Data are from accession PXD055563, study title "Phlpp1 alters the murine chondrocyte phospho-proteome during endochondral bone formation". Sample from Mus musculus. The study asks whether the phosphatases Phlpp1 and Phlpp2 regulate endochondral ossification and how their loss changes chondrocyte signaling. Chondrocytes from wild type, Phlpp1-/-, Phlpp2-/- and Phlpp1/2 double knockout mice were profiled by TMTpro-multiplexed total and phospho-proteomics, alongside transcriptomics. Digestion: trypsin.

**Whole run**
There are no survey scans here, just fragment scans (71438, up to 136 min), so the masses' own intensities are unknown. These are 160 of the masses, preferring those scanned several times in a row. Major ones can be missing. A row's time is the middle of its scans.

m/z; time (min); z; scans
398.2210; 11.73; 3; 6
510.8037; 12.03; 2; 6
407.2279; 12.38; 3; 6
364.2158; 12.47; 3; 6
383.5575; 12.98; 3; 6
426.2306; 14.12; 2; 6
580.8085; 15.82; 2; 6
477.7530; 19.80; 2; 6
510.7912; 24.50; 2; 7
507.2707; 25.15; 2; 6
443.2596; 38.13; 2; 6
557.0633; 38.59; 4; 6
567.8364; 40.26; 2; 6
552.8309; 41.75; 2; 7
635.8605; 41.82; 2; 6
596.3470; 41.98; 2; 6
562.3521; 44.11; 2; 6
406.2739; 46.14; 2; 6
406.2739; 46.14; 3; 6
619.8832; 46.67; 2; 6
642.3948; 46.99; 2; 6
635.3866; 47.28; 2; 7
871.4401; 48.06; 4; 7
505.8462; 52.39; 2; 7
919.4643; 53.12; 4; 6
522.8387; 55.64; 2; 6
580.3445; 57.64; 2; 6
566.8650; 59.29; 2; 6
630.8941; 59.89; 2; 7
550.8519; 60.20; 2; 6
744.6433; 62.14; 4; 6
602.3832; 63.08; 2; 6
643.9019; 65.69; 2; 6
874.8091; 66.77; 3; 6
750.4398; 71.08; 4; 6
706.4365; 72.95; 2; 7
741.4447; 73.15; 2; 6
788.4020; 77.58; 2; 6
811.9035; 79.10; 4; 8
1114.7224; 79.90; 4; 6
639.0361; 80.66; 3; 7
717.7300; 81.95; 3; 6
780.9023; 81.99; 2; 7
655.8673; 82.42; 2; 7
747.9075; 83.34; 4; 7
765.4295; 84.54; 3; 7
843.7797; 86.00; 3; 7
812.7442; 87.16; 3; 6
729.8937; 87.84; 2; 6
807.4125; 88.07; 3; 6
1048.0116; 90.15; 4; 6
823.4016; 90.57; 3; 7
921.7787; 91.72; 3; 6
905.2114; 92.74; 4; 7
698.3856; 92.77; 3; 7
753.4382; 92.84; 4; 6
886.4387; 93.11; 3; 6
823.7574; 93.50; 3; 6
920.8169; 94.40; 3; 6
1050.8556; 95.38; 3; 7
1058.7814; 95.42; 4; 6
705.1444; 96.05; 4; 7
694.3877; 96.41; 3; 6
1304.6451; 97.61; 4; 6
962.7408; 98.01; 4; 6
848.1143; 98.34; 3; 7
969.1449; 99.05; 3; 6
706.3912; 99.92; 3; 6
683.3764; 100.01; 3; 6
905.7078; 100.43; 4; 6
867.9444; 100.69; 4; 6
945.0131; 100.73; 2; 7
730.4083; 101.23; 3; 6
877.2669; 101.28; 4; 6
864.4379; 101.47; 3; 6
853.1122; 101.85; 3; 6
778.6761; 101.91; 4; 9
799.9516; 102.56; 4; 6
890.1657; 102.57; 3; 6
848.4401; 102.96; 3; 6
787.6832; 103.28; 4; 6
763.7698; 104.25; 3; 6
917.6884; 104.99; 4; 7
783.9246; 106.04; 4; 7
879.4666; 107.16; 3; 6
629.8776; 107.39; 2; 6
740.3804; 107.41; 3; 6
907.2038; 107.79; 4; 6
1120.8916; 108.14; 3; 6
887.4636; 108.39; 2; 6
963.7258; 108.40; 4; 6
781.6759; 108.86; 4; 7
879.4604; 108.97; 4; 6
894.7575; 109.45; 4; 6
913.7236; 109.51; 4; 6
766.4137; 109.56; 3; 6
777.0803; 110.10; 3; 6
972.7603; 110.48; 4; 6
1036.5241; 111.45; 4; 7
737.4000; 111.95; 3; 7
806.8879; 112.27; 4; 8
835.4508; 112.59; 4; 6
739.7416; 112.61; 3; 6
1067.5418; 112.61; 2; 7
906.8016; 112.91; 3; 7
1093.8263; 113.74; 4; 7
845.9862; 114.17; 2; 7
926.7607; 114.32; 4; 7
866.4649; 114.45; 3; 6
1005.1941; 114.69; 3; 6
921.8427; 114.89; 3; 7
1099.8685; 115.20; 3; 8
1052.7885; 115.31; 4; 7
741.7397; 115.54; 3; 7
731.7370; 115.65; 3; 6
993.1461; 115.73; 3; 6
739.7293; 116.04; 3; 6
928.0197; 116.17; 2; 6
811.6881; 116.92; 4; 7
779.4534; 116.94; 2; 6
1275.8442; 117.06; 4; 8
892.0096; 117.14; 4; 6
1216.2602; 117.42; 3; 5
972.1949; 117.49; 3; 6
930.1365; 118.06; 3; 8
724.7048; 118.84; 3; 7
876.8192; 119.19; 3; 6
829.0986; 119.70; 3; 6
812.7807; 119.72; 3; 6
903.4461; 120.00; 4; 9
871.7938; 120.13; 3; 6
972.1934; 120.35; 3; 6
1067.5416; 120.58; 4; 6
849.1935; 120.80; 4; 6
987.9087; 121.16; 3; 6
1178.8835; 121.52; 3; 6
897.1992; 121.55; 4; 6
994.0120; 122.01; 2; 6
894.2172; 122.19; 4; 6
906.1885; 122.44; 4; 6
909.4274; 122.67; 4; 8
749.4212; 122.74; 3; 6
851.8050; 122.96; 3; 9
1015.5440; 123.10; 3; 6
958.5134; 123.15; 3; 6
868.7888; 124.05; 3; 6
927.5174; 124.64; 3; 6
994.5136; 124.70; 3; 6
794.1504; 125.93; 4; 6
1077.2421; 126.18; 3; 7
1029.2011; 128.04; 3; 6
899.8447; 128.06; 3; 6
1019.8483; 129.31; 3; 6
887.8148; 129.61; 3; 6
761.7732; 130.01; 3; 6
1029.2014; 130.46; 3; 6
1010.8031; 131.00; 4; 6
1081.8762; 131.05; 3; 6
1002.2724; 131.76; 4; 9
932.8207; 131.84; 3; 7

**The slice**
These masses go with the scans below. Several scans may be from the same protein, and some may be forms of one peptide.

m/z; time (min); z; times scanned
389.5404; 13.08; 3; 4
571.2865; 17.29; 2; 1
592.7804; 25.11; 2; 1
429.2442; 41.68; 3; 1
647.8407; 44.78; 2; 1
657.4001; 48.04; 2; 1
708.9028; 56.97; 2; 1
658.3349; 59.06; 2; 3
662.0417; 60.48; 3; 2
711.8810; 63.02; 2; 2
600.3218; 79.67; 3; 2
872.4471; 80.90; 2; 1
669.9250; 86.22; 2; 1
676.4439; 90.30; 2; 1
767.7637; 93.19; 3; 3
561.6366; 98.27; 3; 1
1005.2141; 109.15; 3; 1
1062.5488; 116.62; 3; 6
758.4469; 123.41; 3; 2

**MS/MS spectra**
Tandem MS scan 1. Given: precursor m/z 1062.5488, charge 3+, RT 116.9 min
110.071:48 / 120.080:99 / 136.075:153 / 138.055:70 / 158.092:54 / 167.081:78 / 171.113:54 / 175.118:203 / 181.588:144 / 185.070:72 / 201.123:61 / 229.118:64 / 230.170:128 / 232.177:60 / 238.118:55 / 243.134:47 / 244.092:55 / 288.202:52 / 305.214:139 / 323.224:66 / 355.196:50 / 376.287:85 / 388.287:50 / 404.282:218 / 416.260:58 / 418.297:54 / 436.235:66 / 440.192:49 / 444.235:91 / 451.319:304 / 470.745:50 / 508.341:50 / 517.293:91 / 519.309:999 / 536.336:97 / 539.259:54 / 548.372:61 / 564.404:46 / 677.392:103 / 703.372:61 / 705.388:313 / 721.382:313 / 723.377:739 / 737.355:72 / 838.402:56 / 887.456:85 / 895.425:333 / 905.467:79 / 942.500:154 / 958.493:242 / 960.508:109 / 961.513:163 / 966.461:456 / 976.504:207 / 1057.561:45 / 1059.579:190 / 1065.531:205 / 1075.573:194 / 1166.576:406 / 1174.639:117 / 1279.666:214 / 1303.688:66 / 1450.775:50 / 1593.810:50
Explained peaks: nothing assigned
Best candidate: unassigned

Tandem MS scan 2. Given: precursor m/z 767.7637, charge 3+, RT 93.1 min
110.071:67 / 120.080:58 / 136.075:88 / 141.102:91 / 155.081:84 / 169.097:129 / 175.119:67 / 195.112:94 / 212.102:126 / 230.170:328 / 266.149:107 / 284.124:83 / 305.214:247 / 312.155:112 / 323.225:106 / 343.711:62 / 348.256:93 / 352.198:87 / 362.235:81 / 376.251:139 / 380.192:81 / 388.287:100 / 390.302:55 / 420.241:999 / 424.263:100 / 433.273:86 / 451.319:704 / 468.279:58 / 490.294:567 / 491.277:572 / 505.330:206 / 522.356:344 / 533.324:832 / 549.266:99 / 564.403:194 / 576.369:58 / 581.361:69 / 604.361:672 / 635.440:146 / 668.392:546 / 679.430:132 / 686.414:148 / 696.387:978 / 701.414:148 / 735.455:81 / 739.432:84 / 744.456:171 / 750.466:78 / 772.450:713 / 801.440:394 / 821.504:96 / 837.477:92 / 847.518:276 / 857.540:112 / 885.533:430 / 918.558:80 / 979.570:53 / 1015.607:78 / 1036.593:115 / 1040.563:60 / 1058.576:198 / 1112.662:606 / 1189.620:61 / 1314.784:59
Explained peaks: 266.149 [int PPA] | 284.124 [int PAD] | 305.214 [cleaved tag] | 312.155 [int PVD] | 362.235 [b1] | 424.263 [y5++] | 451.319 [y1] | 490.294 [b2] | 549.266 [int PPAPAD] | 564.403 [y2] | 679.430 [y3] | 686.414 [b4] | 750.466 [y4] | 801.440 [b5] | 847.518 [y5] | 918.558 [y6] | 1015.607 [y7] | 1040.563 [b8-H2O] | 1058.576 [b8] | 1112.662 [y8] | 1189.620 [b9]
Best candidate: [TMTpro]-GQPVDLSGMPPAPADLK[TMTpro]
Estimated probability: 99%
Source protein: Coiled-coil and C2 domain-containing protein 1B (Cc2d1b, Q8BRN9)

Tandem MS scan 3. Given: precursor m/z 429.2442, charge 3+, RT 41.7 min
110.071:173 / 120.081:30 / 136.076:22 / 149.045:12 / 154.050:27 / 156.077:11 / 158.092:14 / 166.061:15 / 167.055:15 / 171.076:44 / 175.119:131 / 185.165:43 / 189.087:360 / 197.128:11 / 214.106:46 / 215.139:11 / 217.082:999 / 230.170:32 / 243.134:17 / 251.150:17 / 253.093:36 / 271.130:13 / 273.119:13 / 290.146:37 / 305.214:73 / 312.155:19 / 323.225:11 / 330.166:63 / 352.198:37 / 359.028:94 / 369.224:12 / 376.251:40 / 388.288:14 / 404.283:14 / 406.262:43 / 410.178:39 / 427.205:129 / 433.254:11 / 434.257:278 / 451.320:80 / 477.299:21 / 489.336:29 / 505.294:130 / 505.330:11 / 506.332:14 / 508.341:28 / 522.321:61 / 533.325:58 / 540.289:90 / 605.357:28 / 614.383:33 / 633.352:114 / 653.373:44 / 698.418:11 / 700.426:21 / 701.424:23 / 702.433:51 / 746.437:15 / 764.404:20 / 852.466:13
Explained peaks: 110.071 [imm(H)] | 158.092 [y1-NH3] | 175.119 [y1] | 214.106 [y3++] | 273.119 [y2-NH3] | 290.146 [y2] | 305.214 [cleaved tag] | 406.262 [a1] | 410.178 [y3-NH3] | 427.205 [y3] | 434.257 [b1] | 477.299 [a2] | 505.294 [b2] | 540.289 [y4] | 605.357 [a3] | 633.352 [b3] | 653.373 [y5] | 746.437 [b4] | 764.404 [y6-NH3] | 852.466 [y7]
Best candidate: [TMTpro]-EAQLIHDR
Estimated probability: 99%
Source protein: Solute carrier family 12 member 7 (Slc12a7, Q9WVL3)

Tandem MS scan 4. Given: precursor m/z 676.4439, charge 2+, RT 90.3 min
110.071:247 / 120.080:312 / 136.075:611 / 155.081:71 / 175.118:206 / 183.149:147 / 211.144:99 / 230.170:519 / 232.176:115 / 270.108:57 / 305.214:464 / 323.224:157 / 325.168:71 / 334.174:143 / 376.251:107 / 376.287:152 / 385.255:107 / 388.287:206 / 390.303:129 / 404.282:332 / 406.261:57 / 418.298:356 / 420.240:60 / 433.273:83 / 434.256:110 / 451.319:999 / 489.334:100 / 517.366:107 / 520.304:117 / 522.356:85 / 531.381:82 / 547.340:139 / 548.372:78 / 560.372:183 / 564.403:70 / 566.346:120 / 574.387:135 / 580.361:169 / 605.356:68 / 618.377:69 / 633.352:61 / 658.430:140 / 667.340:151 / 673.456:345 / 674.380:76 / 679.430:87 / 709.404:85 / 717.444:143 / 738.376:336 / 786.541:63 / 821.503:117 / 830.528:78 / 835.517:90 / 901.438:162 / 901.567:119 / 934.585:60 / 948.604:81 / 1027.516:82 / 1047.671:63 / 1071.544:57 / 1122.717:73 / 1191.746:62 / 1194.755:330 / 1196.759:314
Explained peaks: 305.214 [cleaved tag] | 376.287 [a1] | 404.282 [b1] | 451.319 [y1] | 517.366 [b2] | 566.346 [y2] | 574.387 [b3] | 673.456 [b4] | 679.430 [y3] | 786.541 [b5] | 835.517 [y5] | 901.567 [b6] | 948.604 [y6]
Best candidate: [TMTpro]-VLGVIDK[TMTpro]
Estimated probability: 99%
Source protein: Ribosomal protein S6 kinase delta-1 (Rps6kc1, Q8BLK9)
Further peaks fit a co-eluting peptide: [TMTpro]-NTM[Oxidation]AYIGFVEEK[TMTpro] [z=3] - 520.304 [b2] | 580.361 [y2] | 667.340 [b3] | 709.404 [y3] | 738.376 [b4] | 901.438 [b5] | 1071.544 [b7]

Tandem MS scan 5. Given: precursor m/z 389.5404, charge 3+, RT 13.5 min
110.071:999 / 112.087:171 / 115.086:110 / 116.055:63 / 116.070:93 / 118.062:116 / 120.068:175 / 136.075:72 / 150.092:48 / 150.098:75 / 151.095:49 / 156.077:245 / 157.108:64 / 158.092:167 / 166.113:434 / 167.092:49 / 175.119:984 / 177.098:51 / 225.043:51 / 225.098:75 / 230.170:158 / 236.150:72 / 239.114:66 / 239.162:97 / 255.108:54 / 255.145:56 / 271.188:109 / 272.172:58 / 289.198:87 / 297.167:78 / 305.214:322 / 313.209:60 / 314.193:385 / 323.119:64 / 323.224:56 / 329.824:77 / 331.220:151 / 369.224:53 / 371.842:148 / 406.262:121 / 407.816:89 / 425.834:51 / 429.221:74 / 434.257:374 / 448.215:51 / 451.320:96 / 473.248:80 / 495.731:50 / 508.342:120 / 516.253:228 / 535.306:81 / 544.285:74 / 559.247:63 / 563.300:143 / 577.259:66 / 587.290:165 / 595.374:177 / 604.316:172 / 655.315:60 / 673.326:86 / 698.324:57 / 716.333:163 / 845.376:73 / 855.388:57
Explained peaks: 112.087 [imm(R-NH3)] | 157.108 [y1-H2O] | 158.092 [y1-NH3] | 166.113 [y2++] | 175.119 [y1] | 305.214 [cleaved tag] | 313.209 [y2-H2O] | 314.193 [y2-NH3] | 331.220 [y2] | 406.262 [a1] | 429.221 [y3-NH3] | 434.257 [b1] | 516.253 [y4-NH3] | 535.306 [a2] | 563.300 [b2] | 587.290 [y5-NH3] | 604.316 [y5] | 716.333 [y6-NH3]
Best candidate: [TMTpro]-EEASDRR
Estimated probability: 90%
Source protein: Sodium channel and clathrin linker 1 (Sclt1, G5E861)

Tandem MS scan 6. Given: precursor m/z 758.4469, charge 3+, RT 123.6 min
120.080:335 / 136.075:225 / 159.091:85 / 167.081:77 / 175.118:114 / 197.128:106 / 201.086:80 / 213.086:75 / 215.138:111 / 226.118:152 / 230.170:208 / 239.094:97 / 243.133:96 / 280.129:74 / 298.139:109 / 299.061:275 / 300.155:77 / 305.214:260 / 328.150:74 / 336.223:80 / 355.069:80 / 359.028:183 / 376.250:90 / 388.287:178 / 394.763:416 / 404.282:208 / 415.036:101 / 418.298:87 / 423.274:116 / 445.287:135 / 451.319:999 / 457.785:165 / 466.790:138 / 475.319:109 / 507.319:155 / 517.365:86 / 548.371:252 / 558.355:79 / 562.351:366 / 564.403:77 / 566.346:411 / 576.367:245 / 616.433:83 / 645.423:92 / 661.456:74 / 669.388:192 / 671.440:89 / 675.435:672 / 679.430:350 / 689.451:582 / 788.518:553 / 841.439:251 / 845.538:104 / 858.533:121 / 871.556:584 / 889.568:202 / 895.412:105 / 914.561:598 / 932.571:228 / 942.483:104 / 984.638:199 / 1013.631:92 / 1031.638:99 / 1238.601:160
Explained peaks: 136.075 [imm(Y)] | 300.155 [int LEG] | 305.214 [cleaved tag] | 451.319 [y1] | 475.319 [b2] | 548.371 [a3] | 558.355 [b3-H2O] | 566.346 [y2] | 576.367 [b3] | 661.456 [a4] | 671.440 [b4-H2O] | 679.430 [y3] | 689.451 [b4] | 788.518 [b5] | 845.538 [b6] | 914.561 [b7-H2O] | 932.571 [b7] | 1013.631 [b8-H2O] | 1031.638 [b8]
Best candidate: [TMTpro]-GLTIVGSVLEGTYLDK[TMTpro]
Estimated probability: 99%
Source protein: Solute carrier family 12 member 7 (Slc12a7, Q9WVL3)

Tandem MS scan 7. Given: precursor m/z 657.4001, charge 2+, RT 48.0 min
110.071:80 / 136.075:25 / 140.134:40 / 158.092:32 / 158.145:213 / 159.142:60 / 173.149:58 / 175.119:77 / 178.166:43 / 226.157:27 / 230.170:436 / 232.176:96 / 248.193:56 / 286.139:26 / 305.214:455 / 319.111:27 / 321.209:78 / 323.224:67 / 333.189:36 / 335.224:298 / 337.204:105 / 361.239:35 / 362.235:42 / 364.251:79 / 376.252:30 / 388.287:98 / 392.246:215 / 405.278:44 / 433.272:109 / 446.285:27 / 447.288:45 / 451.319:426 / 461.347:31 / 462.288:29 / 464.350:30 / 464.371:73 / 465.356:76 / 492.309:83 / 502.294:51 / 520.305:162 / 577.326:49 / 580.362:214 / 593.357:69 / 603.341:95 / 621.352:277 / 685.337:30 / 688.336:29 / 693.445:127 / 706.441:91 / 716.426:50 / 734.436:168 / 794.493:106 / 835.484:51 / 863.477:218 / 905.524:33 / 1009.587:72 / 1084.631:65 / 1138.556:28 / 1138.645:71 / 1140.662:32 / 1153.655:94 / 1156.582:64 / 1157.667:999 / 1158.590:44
Explained peaks: 305.214 [cleaved tag] | 362.235 [b1] | 405.278 [a2] | 433.272 [b2] | 451.319 [y1] | 492.309 [a3] | 502.294 [b3-H2O] | 520.305 [b3] | 580.362 [y2] | 593.357 [a4] | 603.341 [b4-H2O] | 621.352 [b4] | 693.445 [y3] | 706.441 [a5] | 716.426 [b5-H2O] | 734.436 [b5] | 794.493 [y4] | 835.484 [a6] | 863.477 [b6]
Best candidate: [TMTpro]-GASTIEK[TMTpro]
Estimated probability: 65%
Not ruled out: [TMTpro]-GATSIEK[TMTpro] - 10%
The peaks leave doubt about the order of one residue pair.

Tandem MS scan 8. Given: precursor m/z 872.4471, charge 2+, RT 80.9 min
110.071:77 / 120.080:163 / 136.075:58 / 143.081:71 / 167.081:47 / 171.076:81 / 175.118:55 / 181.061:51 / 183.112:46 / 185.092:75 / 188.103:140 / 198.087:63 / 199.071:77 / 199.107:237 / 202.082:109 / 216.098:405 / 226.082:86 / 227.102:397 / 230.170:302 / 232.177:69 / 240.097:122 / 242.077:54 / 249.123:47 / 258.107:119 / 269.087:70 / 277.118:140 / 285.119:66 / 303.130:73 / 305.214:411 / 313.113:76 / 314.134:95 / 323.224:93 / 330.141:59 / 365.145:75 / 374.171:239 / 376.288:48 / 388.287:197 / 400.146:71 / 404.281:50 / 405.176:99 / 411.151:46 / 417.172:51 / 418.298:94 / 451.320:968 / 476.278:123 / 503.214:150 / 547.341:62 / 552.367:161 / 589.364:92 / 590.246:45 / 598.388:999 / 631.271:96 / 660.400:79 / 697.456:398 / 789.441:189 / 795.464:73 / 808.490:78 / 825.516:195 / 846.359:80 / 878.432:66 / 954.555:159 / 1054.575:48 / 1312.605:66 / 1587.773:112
Explained peaks: 120.080 [imm(F)] | 167.081 [int SP-H2O] | 185.092 [int SP] | 188.103 [a2] | 198.087 [b2-H2O] | 199.071 [b2-NH3] | 199.107 [int PE-CO] | 202.082 [int NS] | 216.098 [b2] | 227.102 [int PE] | 240.097 [int EQ-H2O] | 249.123 [int EF-CO] | 258.107 [int EQ] | 277.118 [int EF] | 285.119 [int TNS-H2O] | 303.130 [int TNS] | 305.214 [cleaved tag] | 313.113 [b3-NH3] | 314.134 [int SPE] | 330.141 [b3] | 374.171 [int PEF] | 400.146 [b4-NH3] | 405.176 [int FEQ] | 417.172 [b4] | 451.320 [y1] | 503.214 [int PEFE] | 598.388 [y2] | 631.271 [int PEFEQ] | 697.456 [y3] | 808.490 [y4-NH3] | 825.516 [y4] | 954.555 [y5]
Best candidate: NTNSPEFEQVFK[TMTpro]
Estimated probability: 99%
Source protein: Coiled-coil and C2 domain-containing protein 1B (Cc2d1b, Q8BRN9)

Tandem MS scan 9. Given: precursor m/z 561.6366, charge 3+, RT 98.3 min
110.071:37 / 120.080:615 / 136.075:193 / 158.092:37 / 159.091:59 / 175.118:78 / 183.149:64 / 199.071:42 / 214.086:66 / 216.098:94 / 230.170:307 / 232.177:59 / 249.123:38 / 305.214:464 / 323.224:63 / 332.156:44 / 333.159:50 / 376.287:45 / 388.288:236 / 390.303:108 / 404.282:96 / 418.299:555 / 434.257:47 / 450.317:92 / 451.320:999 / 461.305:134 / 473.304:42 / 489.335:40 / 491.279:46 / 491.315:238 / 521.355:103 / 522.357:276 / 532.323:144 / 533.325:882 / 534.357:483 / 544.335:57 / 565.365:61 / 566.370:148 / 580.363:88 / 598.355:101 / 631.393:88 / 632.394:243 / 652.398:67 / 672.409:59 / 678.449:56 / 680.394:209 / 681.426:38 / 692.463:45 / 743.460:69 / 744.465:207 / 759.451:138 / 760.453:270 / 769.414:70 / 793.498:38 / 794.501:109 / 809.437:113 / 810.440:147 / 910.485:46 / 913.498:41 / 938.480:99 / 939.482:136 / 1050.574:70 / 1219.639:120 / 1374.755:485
Explained peaks: 120.080 [imm(F)] | 305.214 [cleaved tag] | 390.303 [a1] | 418.299 [b1] | 451.320 [y1] | 533.325 [b2] | 534.357 [y2-CH4SO] | 598.355 [y2] | 652.398 [a3] | 680.394 [b3] | 681.426 [y3-CH4SO] | 809.437 [b4] | 910.485 [a5] | 938.480 [b5]
Best candidate: [TMTpro]-LDFEEFM[Oxidation]K[TMTpro]
Estimated probability: 99%
Source protein: Mitochondrial adenyl nucleotide antiporter SLC25A24 (Slc25a24, Q8BMD8)

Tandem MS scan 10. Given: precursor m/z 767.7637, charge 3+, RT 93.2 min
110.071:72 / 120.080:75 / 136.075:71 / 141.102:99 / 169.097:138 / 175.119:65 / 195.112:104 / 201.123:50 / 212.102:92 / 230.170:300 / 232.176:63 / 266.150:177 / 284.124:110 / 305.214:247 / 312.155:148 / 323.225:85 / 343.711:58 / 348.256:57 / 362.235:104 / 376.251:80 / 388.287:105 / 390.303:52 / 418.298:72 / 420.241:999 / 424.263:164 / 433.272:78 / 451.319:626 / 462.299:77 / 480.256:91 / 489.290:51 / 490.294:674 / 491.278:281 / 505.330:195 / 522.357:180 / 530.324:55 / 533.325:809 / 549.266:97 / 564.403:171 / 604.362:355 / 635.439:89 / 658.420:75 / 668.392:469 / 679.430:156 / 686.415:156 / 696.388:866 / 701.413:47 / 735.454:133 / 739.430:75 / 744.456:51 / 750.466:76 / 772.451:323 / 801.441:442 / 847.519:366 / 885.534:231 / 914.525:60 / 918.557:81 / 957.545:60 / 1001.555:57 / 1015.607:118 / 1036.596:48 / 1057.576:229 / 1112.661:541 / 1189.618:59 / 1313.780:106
The same precursor as scan 2 and at about the same time. The peaks in common include scan 2's y2, y3, y4, y5, y5++, y6, y7 and y8.
Explained peaks: 266.150 [int PPA] | 284.124 [int PAD] | 305.214 [cleaved tag] | 312.155 [int PVD] | 362.235 [b1] | 424.263 [y5++] | 451.319 [y1] | 462.299 [a2] | 490.294 [b2] | 549.266 [int PPAPAD] | 564.403 [y2] | 658.420 [a4] | 679.430 [y3] | 686.415 [b4] | 750.466 [y4] | 801.441 [b5] | 847.519 [y5] | 914.525 [b6] | 918.557 [y6] | 1001.555 [b7] | 1015.607 [y7] | 1112.661 [y8] | 1189.618 [b9]
Best candidate: [TMTpro]-GQPVDLSGMPPAPADLK[TMTpro]
Estimated probability: 99%
Source protein: Coiled-coil and C2 domain-containing protein 1B (Cc2d1b, Q8BRN9)

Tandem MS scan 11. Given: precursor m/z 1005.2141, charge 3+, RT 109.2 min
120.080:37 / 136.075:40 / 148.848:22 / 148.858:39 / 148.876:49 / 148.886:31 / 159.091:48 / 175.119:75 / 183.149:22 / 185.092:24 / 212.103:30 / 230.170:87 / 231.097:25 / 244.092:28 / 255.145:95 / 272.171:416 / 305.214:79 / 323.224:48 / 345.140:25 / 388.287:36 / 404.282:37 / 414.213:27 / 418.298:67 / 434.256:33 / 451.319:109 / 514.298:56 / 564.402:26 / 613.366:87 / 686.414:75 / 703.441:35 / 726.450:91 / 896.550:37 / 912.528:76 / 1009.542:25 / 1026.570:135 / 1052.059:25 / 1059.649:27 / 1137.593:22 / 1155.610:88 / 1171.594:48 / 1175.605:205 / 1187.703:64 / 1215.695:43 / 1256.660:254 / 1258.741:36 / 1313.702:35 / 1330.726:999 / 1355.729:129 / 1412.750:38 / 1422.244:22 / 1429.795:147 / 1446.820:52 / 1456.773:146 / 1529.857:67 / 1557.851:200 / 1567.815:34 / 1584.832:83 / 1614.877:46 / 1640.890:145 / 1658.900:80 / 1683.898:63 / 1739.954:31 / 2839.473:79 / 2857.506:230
Explained peaks: 159.091 [imm(W)] | 175.119 [y1] | 231.097 [int TE] | 244.092 [int QD] | 255.145 [y2-NH3] | 272.171 [y2] | 305.214 [cleaved tag] | 345.140 [int TEN] | 414.213 [int NWL] | 418.298 [b1] | 514.298 [y4] | 613.366 [y5] | 686.414 [b3-NH3] | 703.441 [b3] | 726.450 [y6] | 896.550 [b5-NH3] | 912.528 [y7] | 1009.542 [y8-NH3] | 1026.570 [y8] | 1137.593 [y9-H2O] | 1155.610 [y9] | 1187.703 [a8] | 1215.695 [b8] | 1256.660 [y10] | 1313.702 [b9-NH3] | 1330.726 [b9] | 1355.729 [y11] | 1429.795 [b10] | 1456.773 [y12] | 1529.857 [a11] | 1557.851 [b11] | 1567.815 [y13-NH3] | 1584.832 [y13] | 1640.890 [b12-H2O] | 1658.900 [b12] | 1683.898 [y14] | 1739.954 [b13-H2O]
Best candidate: [TMTpro]-LREPLSSQDVQTVTENWLVLEPR
Estimated probability: 99%
Source protein: Coiled-coil and C2 domain-containing protein 1B (Cc2d1b, Q8BRN9)

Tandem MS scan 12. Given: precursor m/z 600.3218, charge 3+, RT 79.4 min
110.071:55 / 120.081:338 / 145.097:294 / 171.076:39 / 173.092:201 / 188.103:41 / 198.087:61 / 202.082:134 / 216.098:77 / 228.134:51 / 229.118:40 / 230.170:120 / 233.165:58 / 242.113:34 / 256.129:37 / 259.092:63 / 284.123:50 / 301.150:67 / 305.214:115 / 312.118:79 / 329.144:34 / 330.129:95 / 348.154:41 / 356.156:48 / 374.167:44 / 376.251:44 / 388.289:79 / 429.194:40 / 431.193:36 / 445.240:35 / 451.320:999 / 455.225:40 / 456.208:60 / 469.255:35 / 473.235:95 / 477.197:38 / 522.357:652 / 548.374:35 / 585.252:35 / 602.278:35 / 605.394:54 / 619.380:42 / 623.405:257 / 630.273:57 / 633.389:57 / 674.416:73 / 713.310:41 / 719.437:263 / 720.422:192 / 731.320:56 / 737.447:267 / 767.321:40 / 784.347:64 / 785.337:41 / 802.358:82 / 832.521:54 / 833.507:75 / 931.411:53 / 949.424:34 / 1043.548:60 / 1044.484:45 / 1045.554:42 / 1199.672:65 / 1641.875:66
Explained peaks: 120.081 [imm(F)] | 145.097 [a2] | 173.092 [b2] | 188.103 [int NT-CO] | 198.087 [int NT-H2O] | 202.082 [int SN] | 216.098 [int NT] | 228.134 [int IN] | 229.118 [int VE] | 242.113 [b3-H2O] | 259.092 [int EE] | 301.150 [int SNV] | 305.214 [cleaved tag] | 312.118 [int EEA-H2O] | 330.129 [int EEA] | 348.154 [int EAF] | 356.156 [b4-H2O] | 374.167 [b4] | 429.194 [int VEEA] | 445.240 [a5] | 451.320 [y1] | 455.225 [b5-H2O] | 456.208 [b5-NH3] | 473.235 [b5] | 477.197 [int EEAF] | 522.357 [y2] | 585.252 [b6-NH3] | 602.278 [b6] | 605.394 [y3-H2O] | 623.405 [y3] | 713.310 [b7-H2O] | 719.437 [y4-H2O] | 720.422 [y4-NH3] | 731.320 [b7] | 737.447 [y4] | 784.347 [b8-H2O] | 785.337 [b8-NH3] | 802.358 [b8] | 832.521 [y5-H2O] | 833.507 [y5-NH3] | 931.411 [b9-H2O] | 949.424 [b9]
Best candidate: TASNVEEAFINTAK[TMTpro]
Estimated probability: 99%
Source protein: Ras-related protein Rab-2A (Rab2a, P53994)

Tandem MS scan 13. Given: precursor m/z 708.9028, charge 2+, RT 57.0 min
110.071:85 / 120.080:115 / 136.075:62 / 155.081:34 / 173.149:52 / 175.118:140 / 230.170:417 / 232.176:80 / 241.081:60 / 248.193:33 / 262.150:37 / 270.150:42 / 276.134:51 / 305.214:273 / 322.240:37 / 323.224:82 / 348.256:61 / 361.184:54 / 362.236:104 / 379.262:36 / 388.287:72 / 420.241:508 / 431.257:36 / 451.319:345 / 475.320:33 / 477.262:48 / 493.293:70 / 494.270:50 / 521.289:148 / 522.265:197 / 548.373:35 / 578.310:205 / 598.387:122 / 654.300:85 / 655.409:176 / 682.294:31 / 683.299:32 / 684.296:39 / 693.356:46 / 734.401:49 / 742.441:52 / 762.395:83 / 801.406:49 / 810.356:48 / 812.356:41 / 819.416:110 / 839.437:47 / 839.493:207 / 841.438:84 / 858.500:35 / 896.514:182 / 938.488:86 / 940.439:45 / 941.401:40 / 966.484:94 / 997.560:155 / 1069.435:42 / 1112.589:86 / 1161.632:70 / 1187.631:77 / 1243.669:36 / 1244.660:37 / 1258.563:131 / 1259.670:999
Explained peaks: 120.080 [imm(F)] | 305.214 [cleaved tag] | 420.241 [b1] | 451.319 [y1] | 493.293 [a2] | 521.289 [b2] | 578.310 [b3] | 598.387 [y2] | 655.409 [y3] | 734.401 [a5] | 742.441 [y4] | 762.395 [b5] | 801.406 [b6-H2O] | 819.416 [b6] | 839.493 [y5] | 896.514 [y6] | 938.488 [a7] | 966.484 [b7] | 997.560 [y7]
Best candidate: [TMTpro]-DTGPSGFK[TMTpro]
Estimated probability: 99%
Source protein: Solute carrier family 12 member 7 (Slc12a7, Q9WVL3)

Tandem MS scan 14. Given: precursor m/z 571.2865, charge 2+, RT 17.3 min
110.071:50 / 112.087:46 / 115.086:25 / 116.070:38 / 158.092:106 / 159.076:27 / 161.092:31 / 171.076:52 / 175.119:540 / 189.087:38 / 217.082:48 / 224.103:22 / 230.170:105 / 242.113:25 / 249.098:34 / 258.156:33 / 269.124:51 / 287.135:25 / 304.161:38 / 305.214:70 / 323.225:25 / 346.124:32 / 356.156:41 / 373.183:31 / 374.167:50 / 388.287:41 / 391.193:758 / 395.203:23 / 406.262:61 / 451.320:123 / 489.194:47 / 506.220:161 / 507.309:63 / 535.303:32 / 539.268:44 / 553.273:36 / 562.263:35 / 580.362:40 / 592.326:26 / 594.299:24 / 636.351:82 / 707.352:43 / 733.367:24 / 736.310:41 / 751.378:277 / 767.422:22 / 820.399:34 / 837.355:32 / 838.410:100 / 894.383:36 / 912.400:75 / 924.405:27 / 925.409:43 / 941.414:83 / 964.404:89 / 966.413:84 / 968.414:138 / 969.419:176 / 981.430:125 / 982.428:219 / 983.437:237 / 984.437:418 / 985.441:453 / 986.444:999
Explained peaks: 112.087 [imm(R-NH3)] | 158.092 [y1-NH3] | 175.119 [y1] | 287.135 [y2-NH3] | 304.161 [y2] | 305.214 [cleaved tag] | 346.124 [int TED] | 373.183 [y3-H2O] | 374.167 [y3-NH3] | 391.193 [y3] | 406.262 [b1] | 489.194 [y4-NH3] | 506.220 [y4] | 507.309 [b2] | 636.351 [b3] | 733.367 [b4-H2O] | 736.310 [y6] | 751.378 [b4] | 820.399 [b5-H2O] | 838.410 [b5]
Best candidate: [TMTpro]-TTEDSER
Estimated probability: 99%
Source protein: Ubiquitin-protein ligase E3B (Ube3b, Q9ES34)

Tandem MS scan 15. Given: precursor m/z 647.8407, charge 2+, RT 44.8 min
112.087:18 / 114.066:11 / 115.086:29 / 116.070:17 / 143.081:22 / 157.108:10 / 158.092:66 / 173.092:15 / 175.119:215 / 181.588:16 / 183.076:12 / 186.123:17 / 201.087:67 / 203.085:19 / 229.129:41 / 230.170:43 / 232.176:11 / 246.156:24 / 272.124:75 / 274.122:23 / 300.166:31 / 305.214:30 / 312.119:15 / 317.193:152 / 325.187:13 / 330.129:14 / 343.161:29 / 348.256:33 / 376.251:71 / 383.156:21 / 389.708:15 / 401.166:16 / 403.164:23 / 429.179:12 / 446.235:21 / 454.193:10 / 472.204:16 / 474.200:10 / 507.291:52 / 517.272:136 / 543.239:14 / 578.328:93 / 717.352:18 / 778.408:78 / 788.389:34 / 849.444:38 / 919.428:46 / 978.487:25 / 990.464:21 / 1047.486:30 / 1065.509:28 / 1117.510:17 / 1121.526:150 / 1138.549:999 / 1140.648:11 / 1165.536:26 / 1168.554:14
Explained peaks: 112.087 [imm(R-NH3)] | 157.108 [y1-H2O] | 158.092 [y1-NH3] | 175.119 [y1] | 229.129 [y2-NH3] | 246.156 [y2] | 272.124 [int AAE] | 274.122 [int MAA] | 300.166 [y3-NH3] | 305.214 [cleaved tag] | 312.119 [int EAE-H2O] | 317.193 [y3] | 330.129 [int EAE] | 343.161 [int AAEA] | 348.256 [a1] | 376.251 [b1] | 401.166 [int AEAE] | 403.164 [int MAAE] | 446.235 [y4] | 507.291 [b2] | 517.272 [y5] | 578.328 [b3] | 717.352 [y7] | 778.408 [b5] | 788.389 [y8] | 849.444 [b6] | 919.428 [y9] | 978.487 [b7]
Best candidate: [TMTpro]-AMAAEAEAAR
Estimated probability: 99%
Source protein: Stomatin (Stom, P54116)

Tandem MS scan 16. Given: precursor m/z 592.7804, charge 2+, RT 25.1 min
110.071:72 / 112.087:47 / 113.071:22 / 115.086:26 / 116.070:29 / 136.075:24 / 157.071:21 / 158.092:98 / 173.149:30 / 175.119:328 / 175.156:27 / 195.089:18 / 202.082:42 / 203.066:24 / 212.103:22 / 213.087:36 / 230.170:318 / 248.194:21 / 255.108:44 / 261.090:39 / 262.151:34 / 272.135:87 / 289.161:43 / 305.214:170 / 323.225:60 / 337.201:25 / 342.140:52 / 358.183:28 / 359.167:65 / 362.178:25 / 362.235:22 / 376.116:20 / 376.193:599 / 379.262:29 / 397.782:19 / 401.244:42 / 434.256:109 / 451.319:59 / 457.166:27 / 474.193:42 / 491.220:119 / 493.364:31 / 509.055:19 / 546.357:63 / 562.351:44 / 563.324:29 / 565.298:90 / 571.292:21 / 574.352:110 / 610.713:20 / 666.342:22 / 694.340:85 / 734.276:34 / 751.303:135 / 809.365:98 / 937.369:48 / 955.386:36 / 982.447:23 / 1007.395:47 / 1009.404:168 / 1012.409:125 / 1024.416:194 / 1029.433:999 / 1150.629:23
Explained peaks: 112.087 [imm(R-NH3)] | 158.092 [y1-NH3] | 175.119 [y1] | 272.135 [y2-NH3] | 289.161 [y2] | 305.214 [cleaved tag] | 358.183 [y3-H2O] | 359.167 [y3-NH3] | 376.116 [int MED] | 376.193 [y3] | 434.256 [b1] | 474.193 [y4-NH3] | 491.220 [y4] | 565.298 [b2] | 666.342 [a3] | 694.340 [b3] | 734.276 [y6-NH3] | 751.303 [y6] | 809.365 [b4]
Best candidate: [TMTpro]-EMEDSNR
Estimated probability: 99%
Source protein: Sodium channel and clathrin linker 1 (Sclt1, G5E861)

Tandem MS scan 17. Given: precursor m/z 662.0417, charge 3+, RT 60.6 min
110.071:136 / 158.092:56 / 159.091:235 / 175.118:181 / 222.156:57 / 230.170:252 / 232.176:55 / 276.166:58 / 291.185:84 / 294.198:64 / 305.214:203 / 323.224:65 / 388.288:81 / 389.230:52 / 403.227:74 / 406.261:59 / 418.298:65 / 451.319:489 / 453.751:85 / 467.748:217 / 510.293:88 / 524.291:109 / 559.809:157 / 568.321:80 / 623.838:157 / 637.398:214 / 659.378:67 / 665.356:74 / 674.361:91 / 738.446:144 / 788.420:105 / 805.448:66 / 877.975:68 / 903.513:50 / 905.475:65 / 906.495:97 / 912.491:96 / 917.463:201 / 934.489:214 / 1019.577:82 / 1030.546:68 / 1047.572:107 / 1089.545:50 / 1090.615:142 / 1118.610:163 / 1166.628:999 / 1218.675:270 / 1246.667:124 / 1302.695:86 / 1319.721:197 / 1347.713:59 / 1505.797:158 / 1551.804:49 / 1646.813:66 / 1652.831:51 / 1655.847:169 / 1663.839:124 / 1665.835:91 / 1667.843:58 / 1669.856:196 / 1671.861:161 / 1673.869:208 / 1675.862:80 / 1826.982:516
Explained peaks: 159.091 [imm(W)] | 305.214 [cleaved tag] | 403.227 [b4++] | 406.261 [b1] | 451.319 [y1] | 467.748 [b5++] | 524.291 [b6++] | 559.809 [b7++] | 623.838 [b8++] | 637.398 [y2] | 659.378 [b3-NH3] | 665.356 [b9-H2O++] | 674.361 [b9++] | 738.446 [y3] | 788.420 [b4-NH3] | 805.448 [b4] | 906.495 [a5] | 917.463 [b5-NH3] | 934.489 [b5] | 1019.577 [a6] | 1030.546 [b6-NH3] | 1047.572 [b6] | 1090.615 [a7] | 1118.610 [b7] | 1218.675 [a8] | 1246.667 [b8] | 1319.721 [a9] | 1347.713 [b9]
Best candidate: [TMTpro]-TRNEELAQTWK[TMTpro]
Estimated probability: 99%
Source protein: Nuclear protein localization protein 4 homolog (Nploc4, P60670)

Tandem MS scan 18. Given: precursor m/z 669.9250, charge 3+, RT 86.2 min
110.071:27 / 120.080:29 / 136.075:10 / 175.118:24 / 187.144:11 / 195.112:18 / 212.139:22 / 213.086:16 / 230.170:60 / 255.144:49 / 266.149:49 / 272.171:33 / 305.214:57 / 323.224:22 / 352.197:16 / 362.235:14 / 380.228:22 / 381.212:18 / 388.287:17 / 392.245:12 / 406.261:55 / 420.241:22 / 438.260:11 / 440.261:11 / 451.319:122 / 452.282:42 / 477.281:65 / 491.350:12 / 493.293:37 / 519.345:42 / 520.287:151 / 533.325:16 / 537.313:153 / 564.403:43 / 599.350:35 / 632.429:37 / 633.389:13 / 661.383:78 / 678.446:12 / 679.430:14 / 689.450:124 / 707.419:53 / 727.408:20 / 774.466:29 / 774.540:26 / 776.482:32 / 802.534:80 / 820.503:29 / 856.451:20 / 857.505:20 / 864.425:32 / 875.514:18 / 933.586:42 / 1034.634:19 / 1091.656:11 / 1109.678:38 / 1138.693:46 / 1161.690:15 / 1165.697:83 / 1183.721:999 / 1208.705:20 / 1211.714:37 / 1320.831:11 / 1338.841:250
Explained peaks: nothing assigned
Best candidate: not identified

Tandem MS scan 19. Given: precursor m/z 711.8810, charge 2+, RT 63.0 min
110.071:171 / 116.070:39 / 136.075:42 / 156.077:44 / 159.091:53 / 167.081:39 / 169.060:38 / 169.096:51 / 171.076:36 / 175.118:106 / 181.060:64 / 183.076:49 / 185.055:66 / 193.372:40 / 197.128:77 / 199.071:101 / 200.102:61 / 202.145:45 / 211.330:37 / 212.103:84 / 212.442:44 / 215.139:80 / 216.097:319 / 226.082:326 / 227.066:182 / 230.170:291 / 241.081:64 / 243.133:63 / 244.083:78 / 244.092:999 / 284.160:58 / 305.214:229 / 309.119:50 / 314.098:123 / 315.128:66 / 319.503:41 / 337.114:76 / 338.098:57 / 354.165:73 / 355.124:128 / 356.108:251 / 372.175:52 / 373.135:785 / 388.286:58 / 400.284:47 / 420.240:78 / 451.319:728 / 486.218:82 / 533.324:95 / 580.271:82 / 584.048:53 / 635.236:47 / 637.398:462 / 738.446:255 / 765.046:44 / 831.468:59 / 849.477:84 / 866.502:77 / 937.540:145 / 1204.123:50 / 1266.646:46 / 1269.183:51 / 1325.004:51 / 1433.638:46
Against scan 17, this peptide measures about 561.36 Da lighter. The peaks in common include scan 17's y1, y2 and y3. Moved by the same mass: scan 17's b4 to 244.092 (b2 here), b5 to 373.135 (b3 here), b6 to 486.218 (b4 here).
Explained peaks: 159.091 [imm(W)] | 200.102 [int AQ] | 215.139 [int EL-CO] | 216.097 [a2] | 226.082 [b2-H2O] | 227.066 [b2-NH3] | 243.133 [int EL] | 244.092 [b2] | 305.214 [cleaved tag] | 354.165 [int EEL-H2O] | 355.124 [b3-H2O] | 356.108 [b3-NH3] | 372.175 [int EEL] | 373.135 [b3] | 451.319 [y1] | 486.218 [b4] | 637.398 [y2] | 738.446 [y3] | 849.477 [y4-NH3] | 866.502 [y4] | 937.540 [y5]
Best candidate: NEELAQTWK[TMTpro]
Estimated probability: 99%
Source protein: Nuclear protein localization protein 4 homolog (Nploc4, P60670)

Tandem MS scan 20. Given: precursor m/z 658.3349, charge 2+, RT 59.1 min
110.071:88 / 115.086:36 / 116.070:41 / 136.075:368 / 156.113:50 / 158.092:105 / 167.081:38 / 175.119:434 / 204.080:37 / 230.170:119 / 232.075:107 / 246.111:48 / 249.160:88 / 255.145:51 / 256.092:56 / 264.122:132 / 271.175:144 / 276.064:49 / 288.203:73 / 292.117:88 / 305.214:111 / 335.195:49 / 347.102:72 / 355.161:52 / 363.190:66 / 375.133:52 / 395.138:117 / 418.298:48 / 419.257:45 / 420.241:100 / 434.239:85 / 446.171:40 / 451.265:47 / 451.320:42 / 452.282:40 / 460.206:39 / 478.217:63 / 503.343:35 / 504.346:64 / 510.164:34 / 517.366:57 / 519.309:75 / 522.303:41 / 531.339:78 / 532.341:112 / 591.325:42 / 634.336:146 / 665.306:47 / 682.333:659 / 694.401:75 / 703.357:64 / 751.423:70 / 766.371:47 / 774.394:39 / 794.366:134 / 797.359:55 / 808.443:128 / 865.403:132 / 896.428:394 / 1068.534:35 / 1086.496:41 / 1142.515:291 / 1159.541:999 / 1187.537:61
Explained peaks: 136.075 [imm(Y)] | 158.092 [y1-NH3] | 175.119 [y1] | 204.080 [int C[Carbamidomethyl]A-CO] | 232.075 [int C[Carbamidomethyl]A] | 271.175 [y2-NH3] | 276.064 [int DC[Carbamidomethyl]] | 288.203 [y2] | 305.214 [cleaved tag] | 347.102 [int DC[Carbamidomethyl]A] | 375.133 [int VDC[Carbamidomethyl]] | 395.138 [int C[Carbamidomethyl]AY] | 420.241 [b1] | 434.239 [y3-NH3] | 446.171 [int VDC[Carbamidomethyl]A] | 451.265 [y3] | 510.164 [int DC[Carbamidomethyl]AY] | 519.309 [b2] | 522.303 [y4] | 634.336 [b3] | 665.306 [y5-NH3] | 682.333 [y5] | 766.371 [a4] | 794.366 [b4] | 797.359 [y6] | 865.403 [b5] | 896.428 [y7]
Best candidate: [TMTpro]-DVDC[Carbamidomethyl]AYLR
Estimated probability: 99%

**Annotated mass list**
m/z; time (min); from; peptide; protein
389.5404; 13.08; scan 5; [TMTpro]-EEASDRR; Sclt1
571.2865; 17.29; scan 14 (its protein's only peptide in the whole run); [TMTpro]-TTEDSER; Ube3b (rests on one peptide)
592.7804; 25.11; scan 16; [TMTpro]-EMEDSNR; Sclt1
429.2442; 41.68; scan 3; [TMTpro]-EAQLIHDR; Slc12a7
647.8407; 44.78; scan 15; [TMTpro]-AMAAEAEAAR; Stom
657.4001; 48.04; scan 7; [TMTpro]-GASTIEK[TMTpro] (uncertain); -
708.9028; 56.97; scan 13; [TMTpro]-DTGPSGFK[TMTpro]; Slc12a7
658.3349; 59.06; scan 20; [TMTpro]-DVDC[Carbamidomethyl]AYLR; -
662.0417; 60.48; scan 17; [TMTpro]-TRNEELAQTWK[TMTpro]; Nploc4
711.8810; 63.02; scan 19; NEELAQTWK[TMTpro]; Nploc4
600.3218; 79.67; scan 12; TASNVEEAFINTAK[TMTpro]; Rab2a
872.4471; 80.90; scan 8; NTNSPEFEQVFK[TMTpro]; Cc2d1b
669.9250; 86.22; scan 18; not assigned; -
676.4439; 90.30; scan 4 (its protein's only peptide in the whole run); [TMTpro]-VLGVIDK[TMTpro]; Rps6kc1 (rests on one peptide)
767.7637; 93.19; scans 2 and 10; [TMTpro]-GQPVDLSGMPPAPADLK[TMTpro]; Cc2d1b
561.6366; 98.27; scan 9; [TMTpro]-LDFEEFM[Oxidation]K[TMTpro]; Slc25a24
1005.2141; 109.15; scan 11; [TMTpro]-LREPLSSQDVQTVTENWLVLEPR; Cc2d1b
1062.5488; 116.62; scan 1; not assigned; -
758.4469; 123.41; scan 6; [TMTpro]-GLTIVGSVLEGTYLDK[TMTpro]; Slc12a7

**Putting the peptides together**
- Scans 2, 8, 10 and 11: 3 peptides of Coiled-coil and C2 domain-containing protein 1B (Cc2d1b, Q8BRN9). These scans cover residues 323-339, 738-749 and 824-846 of its 848 residues.
- Scans 3, 6 and 13: 3 peptides of Solute carrier family 12 member 7 (Slc12a7, Q9WVL3). These scans cover residues 723-738, 949-956 and 995-1002 of its 1083 residues.
- Scans 5 and 16: 2 peptides of Sodium channel and clathrin linker 1 (Sclt1, G5E861). These scans cover residues 270-276 and 565-571 of its 688 residues.
- Scans 17 and 19: 2 peptides of Nuclear protein localization protein 4 homolog (Nploc4, P60670). These scans cover residues 534-544 of its 608 residues.